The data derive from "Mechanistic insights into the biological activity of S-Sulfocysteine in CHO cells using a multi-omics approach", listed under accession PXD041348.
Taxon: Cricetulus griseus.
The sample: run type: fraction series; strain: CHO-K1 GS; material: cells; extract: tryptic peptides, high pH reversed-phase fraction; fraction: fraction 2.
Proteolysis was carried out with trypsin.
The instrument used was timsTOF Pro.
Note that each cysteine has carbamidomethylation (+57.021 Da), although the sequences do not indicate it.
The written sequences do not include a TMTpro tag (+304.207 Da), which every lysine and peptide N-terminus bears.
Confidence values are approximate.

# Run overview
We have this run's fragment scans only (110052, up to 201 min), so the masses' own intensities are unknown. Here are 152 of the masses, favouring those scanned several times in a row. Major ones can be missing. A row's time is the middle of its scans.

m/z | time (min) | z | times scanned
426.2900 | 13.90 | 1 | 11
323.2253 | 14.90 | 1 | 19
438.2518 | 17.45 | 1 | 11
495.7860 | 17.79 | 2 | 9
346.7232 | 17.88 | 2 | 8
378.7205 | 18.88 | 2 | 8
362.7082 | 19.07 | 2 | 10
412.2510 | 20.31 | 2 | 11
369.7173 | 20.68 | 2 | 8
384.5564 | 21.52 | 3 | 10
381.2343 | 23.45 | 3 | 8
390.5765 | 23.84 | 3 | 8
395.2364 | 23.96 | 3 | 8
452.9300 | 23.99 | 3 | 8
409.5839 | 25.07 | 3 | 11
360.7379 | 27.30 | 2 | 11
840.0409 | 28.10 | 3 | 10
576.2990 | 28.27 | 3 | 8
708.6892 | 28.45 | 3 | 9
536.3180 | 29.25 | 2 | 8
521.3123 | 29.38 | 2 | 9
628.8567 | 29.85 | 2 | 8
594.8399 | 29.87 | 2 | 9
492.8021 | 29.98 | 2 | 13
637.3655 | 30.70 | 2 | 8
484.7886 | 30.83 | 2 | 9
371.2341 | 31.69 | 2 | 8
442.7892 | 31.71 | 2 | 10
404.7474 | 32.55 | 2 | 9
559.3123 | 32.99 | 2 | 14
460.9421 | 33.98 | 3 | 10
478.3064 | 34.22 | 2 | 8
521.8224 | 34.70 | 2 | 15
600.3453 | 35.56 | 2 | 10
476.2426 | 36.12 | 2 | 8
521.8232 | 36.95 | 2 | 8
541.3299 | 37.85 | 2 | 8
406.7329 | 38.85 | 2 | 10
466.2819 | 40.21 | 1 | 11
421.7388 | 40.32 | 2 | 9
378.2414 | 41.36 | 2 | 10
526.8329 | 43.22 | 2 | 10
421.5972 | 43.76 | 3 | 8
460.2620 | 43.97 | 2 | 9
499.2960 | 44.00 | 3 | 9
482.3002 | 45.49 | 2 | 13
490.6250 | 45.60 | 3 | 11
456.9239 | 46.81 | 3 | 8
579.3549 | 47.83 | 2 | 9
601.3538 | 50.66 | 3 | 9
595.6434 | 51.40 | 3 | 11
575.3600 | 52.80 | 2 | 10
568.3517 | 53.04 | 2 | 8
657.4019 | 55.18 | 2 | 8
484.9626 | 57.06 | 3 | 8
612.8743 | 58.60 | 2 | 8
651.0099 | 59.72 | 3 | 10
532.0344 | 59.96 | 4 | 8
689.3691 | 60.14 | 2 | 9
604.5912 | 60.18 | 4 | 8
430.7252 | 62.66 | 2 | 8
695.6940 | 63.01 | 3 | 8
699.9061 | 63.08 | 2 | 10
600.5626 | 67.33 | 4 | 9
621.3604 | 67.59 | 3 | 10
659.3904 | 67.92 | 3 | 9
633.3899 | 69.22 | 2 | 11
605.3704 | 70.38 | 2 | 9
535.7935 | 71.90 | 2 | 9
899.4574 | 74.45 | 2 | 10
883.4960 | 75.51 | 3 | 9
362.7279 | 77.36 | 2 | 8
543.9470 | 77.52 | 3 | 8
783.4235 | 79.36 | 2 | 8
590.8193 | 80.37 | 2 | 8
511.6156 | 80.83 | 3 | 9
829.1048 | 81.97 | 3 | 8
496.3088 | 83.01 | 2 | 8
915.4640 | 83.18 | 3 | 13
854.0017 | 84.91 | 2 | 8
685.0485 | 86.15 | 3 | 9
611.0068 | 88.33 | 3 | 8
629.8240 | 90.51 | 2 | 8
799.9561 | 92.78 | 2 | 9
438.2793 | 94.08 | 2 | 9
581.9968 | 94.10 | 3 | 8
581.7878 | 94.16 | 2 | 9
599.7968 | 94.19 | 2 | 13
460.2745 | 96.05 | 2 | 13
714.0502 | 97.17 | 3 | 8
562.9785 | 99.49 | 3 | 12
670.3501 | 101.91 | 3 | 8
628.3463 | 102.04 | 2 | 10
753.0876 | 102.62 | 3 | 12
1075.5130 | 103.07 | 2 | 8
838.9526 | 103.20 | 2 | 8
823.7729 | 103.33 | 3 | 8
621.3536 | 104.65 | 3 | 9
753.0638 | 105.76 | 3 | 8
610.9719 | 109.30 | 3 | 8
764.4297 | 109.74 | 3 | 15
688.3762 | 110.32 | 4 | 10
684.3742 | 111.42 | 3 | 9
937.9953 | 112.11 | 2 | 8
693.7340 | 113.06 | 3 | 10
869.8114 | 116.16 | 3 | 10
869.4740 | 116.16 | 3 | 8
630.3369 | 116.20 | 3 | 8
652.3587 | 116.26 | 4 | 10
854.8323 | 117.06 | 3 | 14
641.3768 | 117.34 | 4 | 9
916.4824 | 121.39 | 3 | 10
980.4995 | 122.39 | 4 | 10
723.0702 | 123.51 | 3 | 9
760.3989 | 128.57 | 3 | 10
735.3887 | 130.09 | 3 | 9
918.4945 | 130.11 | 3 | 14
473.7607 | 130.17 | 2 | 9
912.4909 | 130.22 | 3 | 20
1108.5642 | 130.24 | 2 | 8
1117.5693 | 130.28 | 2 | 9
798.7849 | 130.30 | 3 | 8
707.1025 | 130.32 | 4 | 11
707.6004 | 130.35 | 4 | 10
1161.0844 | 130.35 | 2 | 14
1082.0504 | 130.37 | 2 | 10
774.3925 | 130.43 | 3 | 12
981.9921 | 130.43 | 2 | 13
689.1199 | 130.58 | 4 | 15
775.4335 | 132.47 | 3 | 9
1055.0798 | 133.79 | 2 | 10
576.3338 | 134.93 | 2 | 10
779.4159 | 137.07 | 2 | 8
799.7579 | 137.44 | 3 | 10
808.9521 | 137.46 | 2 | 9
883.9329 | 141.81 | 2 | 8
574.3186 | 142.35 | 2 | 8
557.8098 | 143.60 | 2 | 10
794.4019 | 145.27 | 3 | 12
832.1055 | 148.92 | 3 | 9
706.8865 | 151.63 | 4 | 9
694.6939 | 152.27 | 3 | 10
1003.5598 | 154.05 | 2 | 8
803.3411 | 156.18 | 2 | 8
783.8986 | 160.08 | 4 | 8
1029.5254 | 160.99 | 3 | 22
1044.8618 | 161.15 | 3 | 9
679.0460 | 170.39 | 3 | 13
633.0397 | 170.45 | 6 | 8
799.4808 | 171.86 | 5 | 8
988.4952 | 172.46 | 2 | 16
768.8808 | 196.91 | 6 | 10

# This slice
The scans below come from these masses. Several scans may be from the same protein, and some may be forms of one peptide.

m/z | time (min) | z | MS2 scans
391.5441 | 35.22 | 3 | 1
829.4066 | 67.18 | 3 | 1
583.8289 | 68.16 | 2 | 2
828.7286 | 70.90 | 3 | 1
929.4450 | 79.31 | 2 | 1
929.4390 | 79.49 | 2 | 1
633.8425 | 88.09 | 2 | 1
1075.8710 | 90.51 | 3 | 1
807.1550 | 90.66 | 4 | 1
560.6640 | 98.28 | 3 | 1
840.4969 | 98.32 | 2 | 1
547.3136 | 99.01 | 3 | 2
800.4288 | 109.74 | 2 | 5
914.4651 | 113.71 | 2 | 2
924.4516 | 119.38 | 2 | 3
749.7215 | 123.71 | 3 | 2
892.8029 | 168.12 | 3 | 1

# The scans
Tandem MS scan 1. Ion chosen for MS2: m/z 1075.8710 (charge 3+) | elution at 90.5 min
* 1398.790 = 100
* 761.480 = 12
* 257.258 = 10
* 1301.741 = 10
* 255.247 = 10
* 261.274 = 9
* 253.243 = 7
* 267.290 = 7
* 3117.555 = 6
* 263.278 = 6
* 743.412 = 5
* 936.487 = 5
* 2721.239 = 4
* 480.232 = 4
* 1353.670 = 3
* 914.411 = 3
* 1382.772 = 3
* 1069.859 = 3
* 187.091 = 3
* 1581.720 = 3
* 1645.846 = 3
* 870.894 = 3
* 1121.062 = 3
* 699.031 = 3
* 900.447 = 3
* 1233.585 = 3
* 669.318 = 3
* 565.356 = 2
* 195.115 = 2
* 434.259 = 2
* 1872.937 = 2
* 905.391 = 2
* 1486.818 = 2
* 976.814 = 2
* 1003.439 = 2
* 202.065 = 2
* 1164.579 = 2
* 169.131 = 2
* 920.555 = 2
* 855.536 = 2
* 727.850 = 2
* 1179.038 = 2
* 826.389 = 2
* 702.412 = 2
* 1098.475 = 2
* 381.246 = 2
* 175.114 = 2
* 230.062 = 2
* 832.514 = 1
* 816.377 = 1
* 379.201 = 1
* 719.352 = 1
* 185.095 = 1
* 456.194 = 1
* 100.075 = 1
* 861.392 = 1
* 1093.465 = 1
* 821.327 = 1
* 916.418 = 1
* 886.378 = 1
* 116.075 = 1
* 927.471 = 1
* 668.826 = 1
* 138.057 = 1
Matched peaks:
y2 565.356
y4 761.480
y4^2 381.246
y5 832.514
y10 1301.741
y11 1398.790
y12^2 743.412
y13 1645.846
y15^2 936.487
b1 434.259
y15-18^2 927.471
prec-18^3 1069.859
Peptide matches:
- EAYSGSSGPVDPECSPPPSTSAPVNK [high, 90%]
Source protein: Actin filament-associated protein 1 (Afap1, A0A8C2MWP3)

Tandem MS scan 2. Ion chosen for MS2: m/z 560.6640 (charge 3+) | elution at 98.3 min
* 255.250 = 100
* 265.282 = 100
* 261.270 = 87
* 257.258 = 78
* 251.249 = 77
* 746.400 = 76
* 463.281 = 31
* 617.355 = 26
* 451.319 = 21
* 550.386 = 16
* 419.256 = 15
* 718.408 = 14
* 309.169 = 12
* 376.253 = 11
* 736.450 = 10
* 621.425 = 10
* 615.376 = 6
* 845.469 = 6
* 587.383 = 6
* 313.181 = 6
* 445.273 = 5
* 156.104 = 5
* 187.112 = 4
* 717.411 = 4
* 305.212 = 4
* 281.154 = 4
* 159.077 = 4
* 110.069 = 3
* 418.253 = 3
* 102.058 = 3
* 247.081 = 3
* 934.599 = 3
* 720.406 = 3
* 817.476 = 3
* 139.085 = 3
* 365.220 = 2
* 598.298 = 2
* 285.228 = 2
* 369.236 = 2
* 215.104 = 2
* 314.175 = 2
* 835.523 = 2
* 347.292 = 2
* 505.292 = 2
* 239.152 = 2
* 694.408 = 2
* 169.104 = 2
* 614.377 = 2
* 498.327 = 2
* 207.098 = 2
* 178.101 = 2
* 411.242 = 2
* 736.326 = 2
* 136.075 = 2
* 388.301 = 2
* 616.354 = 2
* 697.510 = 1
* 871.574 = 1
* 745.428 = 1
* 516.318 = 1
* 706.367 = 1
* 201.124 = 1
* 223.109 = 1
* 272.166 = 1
Matched peaks:
y1 451.319
y2 550.386
y3 621.425
y4 736.450
y5 835.523
y6 934.599
b1 376.253
b2 463.281
b4 617.355
b5 746.400
b6 845.469
b2-18 445.273
a5 718.408
a6 817.476
whole tag 305.212
Peptide matches:
- ASPGEVVDAVK [very high, 99%]
Source protein: 1,5-anhydro-D-fructose reductase (Akr1e2, G3GR83)

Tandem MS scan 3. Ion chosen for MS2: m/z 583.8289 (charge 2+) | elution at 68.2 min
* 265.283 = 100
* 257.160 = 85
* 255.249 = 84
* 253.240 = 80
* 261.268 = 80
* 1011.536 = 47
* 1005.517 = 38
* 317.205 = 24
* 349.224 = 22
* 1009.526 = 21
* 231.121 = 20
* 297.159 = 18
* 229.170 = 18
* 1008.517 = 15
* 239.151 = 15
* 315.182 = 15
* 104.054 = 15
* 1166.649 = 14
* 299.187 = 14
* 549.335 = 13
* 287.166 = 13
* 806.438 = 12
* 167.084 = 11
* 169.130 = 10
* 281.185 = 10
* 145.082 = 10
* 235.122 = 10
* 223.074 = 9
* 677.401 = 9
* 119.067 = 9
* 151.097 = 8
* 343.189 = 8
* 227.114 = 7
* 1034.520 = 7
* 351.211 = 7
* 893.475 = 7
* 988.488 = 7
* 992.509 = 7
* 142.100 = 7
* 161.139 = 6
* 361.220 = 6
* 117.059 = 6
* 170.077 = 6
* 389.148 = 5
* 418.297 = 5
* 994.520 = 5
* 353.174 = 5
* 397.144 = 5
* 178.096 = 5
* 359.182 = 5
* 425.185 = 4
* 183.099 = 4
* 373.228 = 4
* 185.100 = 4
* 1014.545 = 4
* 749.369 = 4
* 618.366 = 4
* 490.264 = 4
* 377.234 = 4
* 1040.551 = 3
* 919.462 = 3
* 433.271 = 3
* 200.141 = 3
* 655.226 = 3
Matched peaks:
y3 361.220
y4 490.264
y6 749.369
b1 418.297
b2 549.335
b3 677.401
b4 806.438
b5 893.475
y2-17 257.160
prec 1166.649
imm M 104.054
Peptide matches:
- LMQESVR [high, 90%]
Source protein: DnaJ homolog subfamily C member 11 (Dnajc11, A0A9J7FBL4)

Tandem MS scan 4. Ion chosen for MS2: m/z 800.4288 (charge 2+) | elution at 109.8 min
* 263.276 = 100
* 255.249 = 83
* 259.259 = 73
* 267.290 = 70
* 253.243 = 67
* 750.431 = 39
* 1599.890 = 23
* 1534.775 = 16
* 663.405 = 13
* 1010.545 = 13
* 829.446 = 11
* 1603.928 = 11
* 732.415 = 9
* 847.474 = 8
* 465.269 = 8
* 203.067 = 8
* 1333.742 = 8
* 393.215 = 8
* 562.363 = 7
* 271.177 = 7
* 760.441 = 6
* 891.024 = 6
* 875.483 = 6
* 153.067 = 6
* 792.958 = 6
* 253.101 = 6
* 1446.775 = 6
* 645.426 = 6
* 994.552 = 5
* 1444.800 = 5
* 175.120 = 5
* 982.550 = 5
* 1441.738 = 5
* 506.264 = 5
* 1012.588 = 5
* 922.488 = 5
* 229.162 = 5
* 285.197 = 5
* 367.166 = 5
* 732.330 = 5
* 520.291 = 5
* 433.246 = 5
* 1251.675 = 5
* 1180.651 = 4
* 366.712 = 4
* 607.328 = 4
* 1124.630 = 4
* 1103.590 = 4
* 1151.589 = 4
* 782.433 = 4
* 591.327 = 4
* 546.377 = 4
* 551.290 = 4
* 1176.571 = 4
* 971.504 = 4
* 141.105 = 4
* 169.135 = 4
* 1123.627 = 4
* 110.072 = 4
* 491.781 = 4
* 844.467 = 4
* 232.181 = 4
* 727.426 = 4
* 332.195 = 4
Matched peaks:
b4 663.405
b5 750.431
b6 847.474
b7 1010.545
b8 1123.627
b9 1180.651
y2-17 203.067
b5-18 732.415
a7 982.550
b8 isotope 1124.630
Peptide matches:
- AVSTSPYLGSISN [moderate, 80%]
Source protein: Actin filament-associated protein 1 (Afap1, A0A8C2MWP3), if the peptide is right

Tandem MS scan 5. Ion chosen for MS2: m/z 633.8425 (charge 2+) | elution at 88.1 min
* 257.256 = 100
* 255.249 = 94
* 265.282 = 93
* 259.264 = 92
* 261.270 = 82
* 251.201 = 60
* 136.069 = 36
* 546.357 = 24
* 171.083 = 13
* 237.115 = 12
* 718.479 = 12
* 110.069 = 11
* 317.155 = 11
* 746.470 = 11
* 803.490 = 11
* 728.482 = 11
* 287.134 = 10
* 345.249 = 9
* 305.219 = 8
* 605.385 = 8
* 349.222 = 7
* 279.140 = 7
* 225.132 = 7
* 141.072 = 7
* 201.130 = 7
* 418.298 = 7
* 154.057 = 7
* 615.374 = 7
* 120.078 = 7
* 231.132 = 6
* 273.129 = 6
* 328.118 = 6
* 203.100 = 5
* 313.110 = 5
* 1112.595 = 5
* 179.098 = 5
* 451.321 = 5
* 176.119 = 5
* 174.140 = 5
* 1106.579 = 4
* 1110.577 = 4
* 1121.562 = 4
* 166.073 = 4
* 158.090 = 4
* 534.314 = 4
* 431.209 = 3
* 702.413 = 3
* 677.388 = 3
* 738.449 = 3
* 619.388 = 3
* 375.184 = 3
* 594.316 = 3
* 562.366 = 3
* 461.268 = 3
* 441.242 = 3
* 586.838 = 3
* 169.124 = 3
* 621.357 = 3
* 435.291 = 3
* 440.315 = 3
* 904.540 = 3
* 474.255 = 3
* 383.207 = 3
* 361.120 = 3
Matched peaks: none made
Peptide matches: no reliable match

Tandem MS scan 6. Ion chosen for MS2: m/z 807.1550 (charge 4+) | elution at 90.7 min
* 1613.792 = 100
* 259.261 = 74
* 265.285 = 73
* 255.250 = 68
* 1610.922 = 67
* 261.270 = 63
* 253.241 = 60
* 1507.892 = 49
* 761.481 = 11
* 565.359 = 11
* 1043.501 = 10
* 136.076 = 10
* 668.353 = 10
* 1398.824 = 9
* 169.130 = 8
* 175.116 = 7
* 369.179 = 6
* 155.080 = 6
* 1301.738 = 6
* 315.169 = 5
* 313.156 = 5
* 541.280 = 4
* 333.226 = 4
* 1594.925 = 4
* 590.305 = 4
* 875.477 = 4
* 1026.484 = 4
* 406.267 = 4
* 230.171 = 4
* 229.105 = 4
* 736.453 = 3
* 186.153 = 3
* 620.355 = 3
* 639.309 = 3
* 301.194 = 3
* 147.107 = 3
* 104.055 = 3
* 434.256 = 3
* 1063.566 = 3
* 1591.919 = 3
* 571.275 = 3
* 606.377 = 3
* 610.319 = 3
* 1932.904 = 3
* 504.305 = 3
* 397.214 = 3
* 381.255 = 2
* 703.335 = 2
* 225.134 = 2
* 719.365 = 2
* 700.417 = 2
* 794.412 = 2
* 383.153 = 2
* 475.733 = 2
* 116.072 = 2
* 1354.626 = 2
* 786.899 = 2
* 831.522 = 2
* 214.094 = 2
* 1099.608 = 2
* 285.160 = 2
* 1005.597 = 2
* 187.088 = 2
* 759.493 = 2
The same neutral mass as scan 1, at another charge and at about the same time. Recurring here: that scan's b1, y2, y4 and y10.
Matched peaks:
y2 565.359
y4 761.481
y10 1301.738
b1 434.256
b3 668.353
b8 1043.501
b11 1354.626
b5-18 794.412
a1 406.267
imm Y 136.076
Peptide matches:
- EAYSGSSGPVDPECSPPPSTSAPVNK [high, 90%]
Source protein: Actin filament-associated protein 1 (Afap1, A0A8C2MWP3)

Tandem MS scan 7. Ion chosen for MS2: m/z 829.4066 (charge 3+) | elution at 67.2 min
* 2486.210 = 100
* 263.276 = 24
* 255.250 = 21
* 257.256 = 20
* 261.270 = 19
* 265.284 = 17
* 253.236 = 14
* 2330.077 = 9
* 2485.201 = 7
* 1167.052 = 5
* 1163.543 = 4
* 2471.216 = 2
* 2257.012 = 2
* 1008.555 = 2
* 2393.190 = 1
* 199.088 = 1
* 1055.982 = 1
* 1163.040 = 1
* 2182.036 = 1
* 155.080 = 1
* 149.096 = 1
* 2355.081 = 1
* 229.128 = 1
Matched peaks:
y6 1008.555
y15^2 1055.982
prec 2486.210
Peptide matches:
- AGPECLQCEEGCSKPR [low, 60%]
Source protein: NF-X1-type zinc finger protein NFXL1 (I79_024771, G3ILK3), if the peptide is right

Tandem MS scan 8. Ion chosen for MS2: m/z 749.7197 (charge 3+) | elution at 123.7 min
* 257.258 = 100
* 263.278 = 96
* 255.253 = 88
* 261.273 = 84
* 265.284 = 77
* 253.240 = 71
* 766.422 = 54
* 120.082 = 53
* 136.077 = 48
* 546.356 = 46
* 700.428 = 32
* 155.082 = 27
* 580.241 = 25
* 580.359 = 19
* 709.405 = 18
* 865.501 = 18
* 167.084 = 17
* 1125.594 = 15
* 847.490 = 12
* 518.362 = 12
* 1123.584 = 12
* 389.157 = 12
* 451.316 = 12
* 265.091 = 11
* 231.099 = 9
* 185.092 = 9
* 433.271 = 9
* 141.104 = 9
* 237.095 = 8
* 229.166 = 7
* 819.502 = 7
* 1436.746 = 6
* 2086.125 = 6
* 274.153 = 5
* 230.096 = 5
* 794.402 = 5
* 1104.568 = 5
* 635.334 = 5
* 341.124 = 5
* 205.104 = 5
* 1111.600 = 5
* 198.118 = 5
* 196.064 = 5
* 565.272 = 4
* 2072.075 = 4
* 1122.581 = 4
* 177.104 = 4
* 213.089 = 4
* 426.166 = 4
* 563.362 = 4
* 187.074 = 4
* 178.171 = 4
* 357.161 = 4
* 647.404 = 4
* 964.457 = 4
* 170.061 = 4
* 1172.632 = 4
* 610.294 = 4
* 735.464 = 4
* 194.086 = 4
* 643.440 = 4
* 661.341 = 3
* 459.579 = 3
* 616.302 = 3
Matched peaks:
y1 451.316
y2 580.359
y3 709.405
y4 766.422
y5 865.501
y7 1122.581
b2 433.271
b3 546.356
b5 700.428
b6 847.490
b8 1125.594
y7-18 1104.568
y8-18^2 610.294
a3 518.362
a6 819.502
int FYD 426.166
int PGFYD 580.241
imm F 120.082
imm Y 136.077
Peptide matches:
- AGLPGFYDPCVGEEK [high, 90%]
Source protein: DnaJ homolog subfamily C member 11 (Dnajc11, A0A9J7FBL4)

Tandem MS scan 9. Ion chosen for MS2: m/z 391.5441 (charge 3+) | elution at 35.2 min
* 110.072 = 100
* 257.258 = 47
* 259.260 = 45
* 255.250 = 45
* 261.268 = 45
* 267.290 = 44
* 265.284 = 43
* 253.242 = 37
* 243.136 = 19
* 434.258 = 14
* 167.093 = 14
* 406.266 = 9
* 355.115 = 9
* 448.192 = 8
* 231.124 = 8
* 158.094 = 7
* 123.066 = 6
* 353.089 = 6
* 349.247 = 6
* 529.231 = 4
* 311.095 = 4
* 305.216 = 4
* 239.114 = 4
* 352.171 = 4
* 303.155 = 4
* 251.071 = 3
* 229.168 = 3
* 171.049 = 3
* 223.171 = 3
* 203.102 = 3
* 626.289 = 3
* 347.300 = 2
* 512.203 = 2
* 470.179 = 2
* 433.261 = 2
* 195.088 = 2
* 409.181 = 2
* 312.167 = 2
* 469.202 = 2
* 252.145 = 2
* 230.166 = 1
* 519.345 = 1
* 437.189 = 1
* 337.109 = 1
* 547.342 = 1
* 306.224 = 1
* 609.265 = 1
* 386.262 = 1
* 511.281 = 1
Matched peaks:
y4 529.231
y5 626.289
b1 434.258
b2 547.342
y1-17 158.094
y3-17 352.171
y4-17 512.203
y5-17 609.265
a1 406.266
a2 519.345
imm H 110.072
whole tag 305.216
Peptide matches:
- ELPCGHR [high, 85%]
Source protein: NF-X1-type zinc finger protein NFXL1 (I79_024771, G3ILK3)

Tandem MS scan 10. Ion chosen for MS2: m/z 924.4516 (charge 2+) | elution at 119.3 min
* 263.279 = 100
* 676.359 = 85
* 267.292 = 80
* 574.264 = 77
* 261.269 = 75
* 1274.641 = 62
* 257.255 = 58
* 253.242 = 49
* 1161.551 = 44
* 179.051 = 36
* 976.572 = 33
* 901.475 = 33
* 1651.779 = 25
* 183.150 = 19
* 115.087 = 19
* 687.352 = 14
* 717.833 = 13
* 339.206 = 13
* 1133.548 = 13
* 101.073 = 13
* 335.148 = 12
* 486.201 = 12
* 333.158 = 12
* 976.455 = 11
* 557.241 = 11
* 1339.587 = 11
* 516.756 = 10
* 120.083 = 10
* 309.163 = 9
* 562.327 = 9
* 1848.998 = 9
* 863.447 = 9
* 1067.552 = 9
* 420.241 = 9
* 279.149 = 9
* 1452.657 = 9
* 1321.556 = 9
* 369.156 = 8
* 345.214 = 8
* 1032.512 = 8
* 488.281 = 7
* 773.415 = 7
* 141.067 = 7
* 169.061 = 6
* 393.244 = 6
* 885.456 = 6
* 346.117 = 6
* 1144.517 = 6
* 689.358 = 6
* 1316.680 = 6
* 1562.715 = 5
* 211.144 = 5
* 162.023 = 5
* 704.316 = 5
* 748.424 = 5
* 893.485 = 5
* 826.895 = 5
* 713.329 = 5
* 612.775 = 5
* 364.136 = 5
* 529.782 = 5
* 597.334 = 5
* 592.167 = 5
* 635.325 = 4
Matched peaks:
y1 179.051
y5 574.264
y6 687.352
b1 420.241
b3 676.359
b4 773.415
b5 901.475
b6 1032.512
b7 1161.551
b8 1274.641
y3-18 346.117
y5-17 557.241
b7-17 1144.517
int PLQ 339.206
int PQME 486.201
Peptide matches:
- DQQPQMELPLQGC [very high, 99%]
Source protein: Actin filament-associated protein 1 (Afap1, A0A8C2MWP3)

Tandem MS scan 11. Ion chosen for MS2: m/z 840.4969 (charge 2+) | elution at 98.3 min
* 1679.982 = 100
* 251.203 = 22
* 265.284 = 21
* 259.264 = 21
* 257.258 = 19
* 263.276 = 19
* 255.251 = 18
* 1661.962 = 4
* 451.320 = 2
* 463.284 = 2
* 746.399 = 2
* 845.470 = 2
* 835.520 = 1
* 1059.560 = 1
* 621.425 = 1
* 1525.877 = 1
Same neutral mass as scan 2, in a different charge state and at about the same time. Recurring here: that scan's b2, b5, b6, y1, y3 and y5.
Matched peaks:
y1 451.320
y3 621.425
y5 835.520
b2 463.284
b5 746.399
b6 845.470
b8 1059.560
prec 1679.982
Peptide matches:
- ASPGEVVDAVK [high, 90%]
Source protein: 1,5-anhydro-D-fructose reductase (Akr1e2, G3GR83)

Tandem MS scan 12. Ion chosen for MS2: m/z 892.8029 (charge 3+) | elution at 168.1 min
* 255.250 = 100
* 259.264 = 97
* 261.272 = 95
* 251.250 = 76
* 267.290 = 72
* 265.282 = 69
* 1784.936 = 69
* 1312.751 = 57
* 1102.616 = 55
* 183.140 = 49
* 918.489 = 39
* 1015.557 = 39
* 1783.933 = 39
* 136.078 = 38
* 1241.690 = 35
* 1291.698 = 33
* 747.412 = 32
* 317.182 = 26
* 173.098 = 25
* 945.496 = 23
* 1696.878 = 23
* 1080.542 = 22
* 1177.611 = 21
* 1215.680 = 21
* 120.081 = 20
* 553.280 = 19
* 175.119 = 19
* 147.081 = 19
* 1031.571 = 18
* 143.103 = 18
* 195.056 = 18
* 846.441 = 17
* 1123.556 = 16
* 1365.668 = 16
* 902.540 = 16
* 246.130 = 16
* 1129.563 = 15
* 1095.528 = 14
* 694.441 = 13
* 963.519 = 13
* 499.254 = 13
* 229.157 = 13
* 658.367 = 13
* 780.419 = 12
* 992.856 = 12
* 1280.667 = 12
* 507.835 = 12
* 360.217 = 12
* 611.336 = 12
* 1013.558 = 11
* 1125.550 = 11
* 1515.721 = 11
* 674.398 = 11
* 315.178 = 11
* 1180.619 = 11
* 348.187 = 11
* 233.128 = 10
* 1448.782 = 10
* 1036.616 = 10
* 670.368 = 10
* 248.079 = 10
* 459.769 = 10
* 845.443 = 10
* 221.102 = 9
Matched peaks:
y1 175.119
y8 902.540
y9 1031.571
y10 1102.616
y11 1215.680
y12 1312.751
b6 963.519
b7 1123.556
y9-18 1013.558
y15-17 1696.878
y16-17 1783.933
b6-18 945.496
y16-17 isotope 1784.936
Peptide matches:
- SINQESCIQPLAESITDVLVR [high, 90%]
Source protein: Putative induced myeloid leukemia cell differentiation protein Mcl-1 like protein (H671_8g19695, A0A061HVH2)

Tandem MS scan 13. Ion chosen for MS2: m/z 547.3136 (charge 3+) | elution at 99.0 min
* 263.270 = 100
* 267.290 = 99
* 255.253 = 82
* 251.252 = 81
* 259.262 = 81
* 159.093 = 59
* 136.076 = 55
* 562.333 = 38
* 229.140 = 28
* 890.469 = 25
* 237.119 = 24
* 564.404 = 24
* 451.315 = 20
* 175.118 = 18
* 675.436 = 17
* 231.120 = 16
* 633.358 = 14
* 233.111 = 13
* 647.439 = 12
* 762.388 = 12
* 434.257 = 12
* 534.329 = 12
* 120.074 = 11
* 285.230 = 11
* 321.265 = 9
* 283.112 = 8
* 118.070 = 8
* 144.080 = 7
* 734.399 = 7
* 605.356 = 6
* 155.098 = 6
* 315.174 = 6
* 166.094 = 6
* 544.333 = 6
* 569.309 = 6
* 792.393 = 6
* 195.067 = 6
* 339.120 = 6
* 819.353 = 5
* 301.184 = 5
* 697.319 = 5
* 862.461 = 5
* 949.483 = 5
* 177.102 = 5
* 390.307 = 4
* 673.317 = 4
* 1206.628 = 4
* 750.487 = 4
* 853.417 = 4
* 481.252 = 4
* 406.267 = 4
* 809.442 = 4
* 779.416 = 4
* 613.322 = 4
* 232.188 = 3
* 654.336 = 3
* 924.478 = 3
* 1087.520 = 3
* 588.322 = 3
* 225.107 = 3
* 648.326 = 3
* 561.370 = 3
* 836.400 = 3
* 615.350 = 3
Matched peaks:
y1 451.315
y2 564.404
y3 750.487
b1 434.257
b3 633.358
b4 762.388
b5 890.469
b3-18 615.350
a1 406.267
a2 534.329
a3 605.356
a4 734.399
a5 862.461
imm W 159.093
Peptide matches:
- EQAEQWLK [very high, 99%]
Source protein: Actin filament-associated protein 1 (Afap1, A0A8C2MWP3)

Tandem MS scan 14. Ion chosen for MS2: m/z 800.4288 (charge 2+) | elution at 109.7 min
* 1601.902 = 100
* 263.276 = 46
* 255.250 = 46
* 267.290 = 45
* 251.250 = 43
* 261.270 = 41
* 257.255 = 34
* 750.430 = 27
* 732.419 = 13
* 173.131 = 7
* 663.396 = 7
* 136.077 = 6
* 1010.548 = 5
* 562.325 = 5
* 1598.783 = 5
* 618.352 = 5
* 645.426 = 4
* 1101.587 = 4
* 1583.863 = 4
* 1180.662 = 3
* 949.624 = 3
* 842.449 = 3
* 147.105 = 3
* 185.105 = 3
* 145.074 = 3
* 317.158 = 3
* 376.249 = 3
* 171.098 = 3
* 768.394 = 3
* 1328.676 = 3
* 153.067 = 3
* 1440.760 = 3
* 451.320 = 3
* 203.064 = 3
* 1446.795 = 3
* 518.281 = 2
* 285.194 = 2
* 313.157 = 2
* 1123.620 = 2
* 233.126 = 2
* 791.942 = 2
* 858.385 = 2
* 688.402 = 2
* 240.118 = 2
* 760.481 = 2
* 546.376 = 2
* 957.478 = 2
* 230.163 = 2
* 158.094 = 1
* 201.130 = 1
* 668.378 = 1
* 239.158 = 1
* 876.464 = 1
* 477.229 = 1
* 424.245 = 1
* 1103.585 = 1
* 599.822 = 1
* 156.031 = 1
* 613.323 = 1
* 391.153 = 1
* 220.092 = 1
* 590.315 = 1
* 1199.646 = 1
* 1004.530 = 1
Matched peaks:
y2 220.092
y5 477.229
y6 590.315
b1 376.249
b4 663.396
b5 750.430
b7 1010.548
b8 1123.620
b9 1180.662
y2-17 203.064
b5-18 732.419
imm Y 136.077
Peptide matches:
- AVSTSPYLGSISN [high, 90%]
Source protein: Actin filament-associated protein 1 (Afap1, A0A8C2MWP3)

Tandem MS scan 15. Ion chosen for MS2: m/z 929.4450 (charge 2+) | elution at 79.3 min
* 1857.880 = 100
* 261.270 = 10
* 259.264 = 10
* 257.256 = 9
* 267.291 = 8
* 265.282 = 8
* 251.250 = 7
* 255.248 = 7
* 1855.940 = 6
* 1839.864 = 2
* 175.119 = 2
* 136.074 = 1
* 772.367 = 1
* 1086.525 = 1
Matched peaks:
y1 175.119
y9 1086.525
b4 772.367
prec 1857.880
imm Y 136.074
Peptide matches:
- GSCYPCPETVEVR [low, 60%]
Source protein: NF-X1-type zinc finger protein NFXL1 (I79_024771, G3ILK3), if the peptide is right

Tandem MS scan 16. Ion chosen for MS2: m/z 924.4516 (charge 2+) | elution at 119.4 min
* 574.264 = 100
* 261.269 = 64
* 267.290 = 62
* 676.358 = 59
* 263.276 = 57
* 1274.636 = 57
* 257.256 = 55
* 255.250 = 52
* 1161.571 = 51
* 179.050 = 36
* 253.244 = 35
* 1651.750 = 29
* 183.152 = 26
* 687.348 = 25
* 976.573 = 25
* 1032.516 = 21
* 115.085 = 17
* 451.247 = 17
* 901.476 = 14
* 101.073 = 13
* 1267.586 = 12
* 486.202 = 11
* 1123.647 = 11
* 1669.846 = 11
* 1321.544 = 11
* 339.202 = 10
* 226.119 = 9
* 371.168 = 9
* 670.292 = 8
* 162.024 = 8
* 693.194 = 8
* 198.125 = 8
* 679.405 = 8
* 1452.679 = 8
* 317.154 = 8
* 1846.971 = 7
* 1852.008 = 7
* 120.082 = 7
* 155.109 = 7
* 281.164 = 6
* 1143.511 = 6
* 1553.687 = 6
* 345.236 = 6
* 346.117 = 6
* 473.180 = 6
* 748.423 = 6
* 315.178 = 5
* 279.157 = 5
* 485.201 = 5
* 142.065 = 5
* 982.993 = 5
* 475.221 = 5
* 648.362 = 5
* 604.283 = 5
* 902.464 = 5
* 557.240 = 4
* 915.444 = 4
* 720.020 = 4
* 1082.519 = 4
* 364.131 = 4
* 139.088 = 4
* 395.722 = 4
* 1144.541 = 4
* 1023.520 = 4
The same precursor as scan 10 and at about the same time. Shared peaks include scan 10's b3, b5, b6, b7, b8, y1, y5 and y6.
Matched peaks:
y1 179.050
y3 364.131
y5 574.264
y6 687.348
b3 676.358
b5 901.476
b6 1032.516
b7 1161.571
b8 1274.636
b12 1669.846
y3-18 346.117
y5-17 557.240
b7-17 1144.541
a3 648.362
prec-18^2 915.444
int PLQ 339.202
int PQME 486.202
Peptide matches:
- DQQPQMELPLQGC [very high, 99%]
Source protein: Actin filament-associated protein 1 (Afap1, A0A8C2MWP3)

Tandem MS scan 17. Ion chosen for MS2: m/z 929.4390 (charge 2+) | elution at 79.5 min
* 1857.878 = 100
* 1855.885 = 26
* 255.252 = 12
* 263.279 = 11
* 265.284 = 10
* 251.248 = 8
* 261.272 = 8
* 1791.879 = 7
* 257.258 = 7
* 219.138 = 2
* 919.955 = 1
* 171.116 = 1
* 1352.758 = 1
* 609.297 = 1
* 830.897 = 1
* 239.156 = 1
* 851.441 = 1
Matched peaks:
b3 609.297
prec 1857.878
Peptide matches:
- GSCYPCPETVEVR [low, 60%]
Source protein: NF-X1-type zinc finger protein NFXL1 (I79_024771, G3ILK3), if the peptide is right

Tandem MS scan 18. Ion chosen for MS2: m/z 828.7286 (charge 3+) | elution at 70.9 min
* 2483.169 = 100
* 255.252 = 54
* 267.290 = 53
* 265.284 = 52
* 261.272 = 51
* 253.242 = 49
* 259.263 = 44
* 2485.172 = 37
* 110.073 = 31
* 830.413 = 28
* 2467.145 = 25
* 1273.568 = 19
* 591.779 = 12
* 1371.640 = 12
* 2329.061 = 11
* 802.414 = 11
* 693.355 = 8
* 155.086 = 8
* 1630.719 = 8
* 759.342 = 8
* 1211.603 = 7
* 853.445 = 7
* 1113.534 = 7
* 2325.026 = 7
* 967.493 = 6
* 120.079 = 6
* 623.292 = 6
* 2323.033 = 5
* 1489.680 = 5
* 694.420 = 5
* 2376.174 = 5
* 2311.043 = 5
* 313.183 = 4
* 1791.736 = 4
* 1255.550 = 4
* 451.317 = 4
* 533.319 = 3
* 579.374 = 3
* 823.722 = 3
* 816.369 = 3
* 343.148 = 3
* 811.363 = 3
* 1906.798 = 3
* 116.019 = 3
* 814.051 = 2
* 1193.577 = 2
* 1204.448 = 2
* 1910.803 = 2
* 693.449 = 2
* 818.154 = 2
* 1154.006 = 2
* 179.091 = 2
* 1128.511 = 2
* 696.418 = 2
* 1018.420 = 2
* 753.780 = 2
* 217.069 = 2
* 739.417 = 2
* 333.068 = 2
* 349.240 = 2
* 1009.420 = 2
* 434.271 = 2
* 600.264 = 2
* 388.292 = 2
Matched peaks:
y1 451.317
y2 579.374
y4 853.445
y5 967.493
y7 1211.603
y8 1371.640
b2 533.319
b3 693.355
b4 830.413
b7 1113.534
b8 1273.568
b10^2 759.342
b11^2 816.369
b12 1791.736
b8-18 1255.550
a4 802.414
imm H 110.073
imm F 120.079
Peptide matches:
- EVCHPGECPFNCNQK [very high, 99%]
Source protein: NF-X1-type zinc finger protein NFXL1 (I79_024771, G3ILK3)

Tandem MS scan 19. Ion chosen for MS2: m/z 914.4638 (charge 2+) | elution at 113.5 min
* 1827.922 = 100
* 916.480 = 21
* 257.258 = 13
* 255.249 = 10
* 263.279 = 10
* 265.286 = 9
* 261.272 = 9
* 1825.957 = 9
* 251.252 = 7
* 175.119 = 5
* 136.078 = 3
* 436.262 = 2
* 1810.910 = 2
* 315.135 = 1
Matched peaks:
y1 175.119
b1 436.262
prec 1827.922
imm Y 136.078
Peptide matches:
- MVQNAEDVYEAVR [low, 60%]
Source protein: Serine protease HTRA2, mitochondrial (Htra2, G3I7U9), if the peptide is right

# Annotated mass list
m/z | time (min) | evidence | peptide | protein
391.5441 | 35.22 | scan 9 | ELPCGHR | NF-X1-type zinc finger protein NFXL1 (G3ILK3)
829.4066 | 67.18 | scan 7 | AGPECLQCEEGCSKPR (uncertain) | NF-X1-type zinc finger protein NFXL1 (G3ILK3), if the peptide is right
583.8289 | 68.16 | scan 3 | LMQESVR | Dnajc11
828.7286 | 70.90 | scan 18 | EVCHPGECPFNCNQK | NF-X1-type zinc finger protein NFXL1 (G3ILK3)
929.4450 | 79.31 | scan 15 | GSCYPCPETVEVR (uncertain) | NF-X1-type zinc finger protein NFXL1 (G3ILK3), if the peptide is right
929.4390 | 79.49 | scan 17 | GSCYPCPETVEVR (uncertain) | NF-X1-type zinc finger protein NFXL1 (G3ILK3), if the peptide is right
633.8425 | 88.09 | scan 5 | unknown | -
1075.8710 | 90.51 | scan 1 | EAYSGSSGPVDPECSPPPSTSAPVNK | Afap1
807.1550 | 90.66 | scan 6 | EAYSGSSGPVDPECSPPPSTSAPVNK | Afap1
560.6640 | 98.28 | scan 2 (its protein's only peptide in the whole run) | ASPGEVVDAVK | Akr1e2 (rests on one peptide)
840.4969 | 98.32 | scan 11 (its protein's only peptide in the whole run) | ASPGEVVDAVK | Akr1e2 (rests on one peptide)
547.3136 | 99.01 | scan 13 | EQAEQWLK | Afap1
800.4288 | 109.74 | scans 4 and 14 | AVSTSPYLGSISN | Afap1
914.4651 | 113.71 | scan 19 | MVQNAEDVYEAVR (uncertain) | Htra2, if the peptide is right
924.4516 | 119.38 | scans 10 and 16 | DQQPQMELPLQGC | Afap1
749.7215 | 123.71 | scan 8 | AGLPGFYDPCVGEEK | Dnajc11
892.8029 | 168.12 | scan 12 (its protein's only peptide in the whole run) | SINQESCIQPLAESITDVLVR | Putative induced myeloid leukemia cell differentiation protein Mcl-1 like protein (A0A061HVH2) (rests on one peptide)

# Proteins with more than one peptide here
- Scans 1, 6, 10, 13, 14 and 16: 4 peptides of Actin filament-associated protein 1 (Afap1, A0A8C2MWP3). These scans cover residues 189-201, 235-242, 246-271 and 478-490 of its 744 residues. Scan 4 may belong here too.
- Scans 3 and 8: 2 peptides of DnaJ homolog subfamily C member 11 (Dnajc11, A0A9J7FBL4). These scans cover residues 444-450 and 509-523 of its 559 residues.
- Scans 9 and 18: 2 peptides of NF-X1-type zinc finger protein NFXL1 (I79_024771, G3ILK3). These scans cover residues 773-779 and 782-796 of its 912 residues. Scans 7, 15 and 17 may belong here too.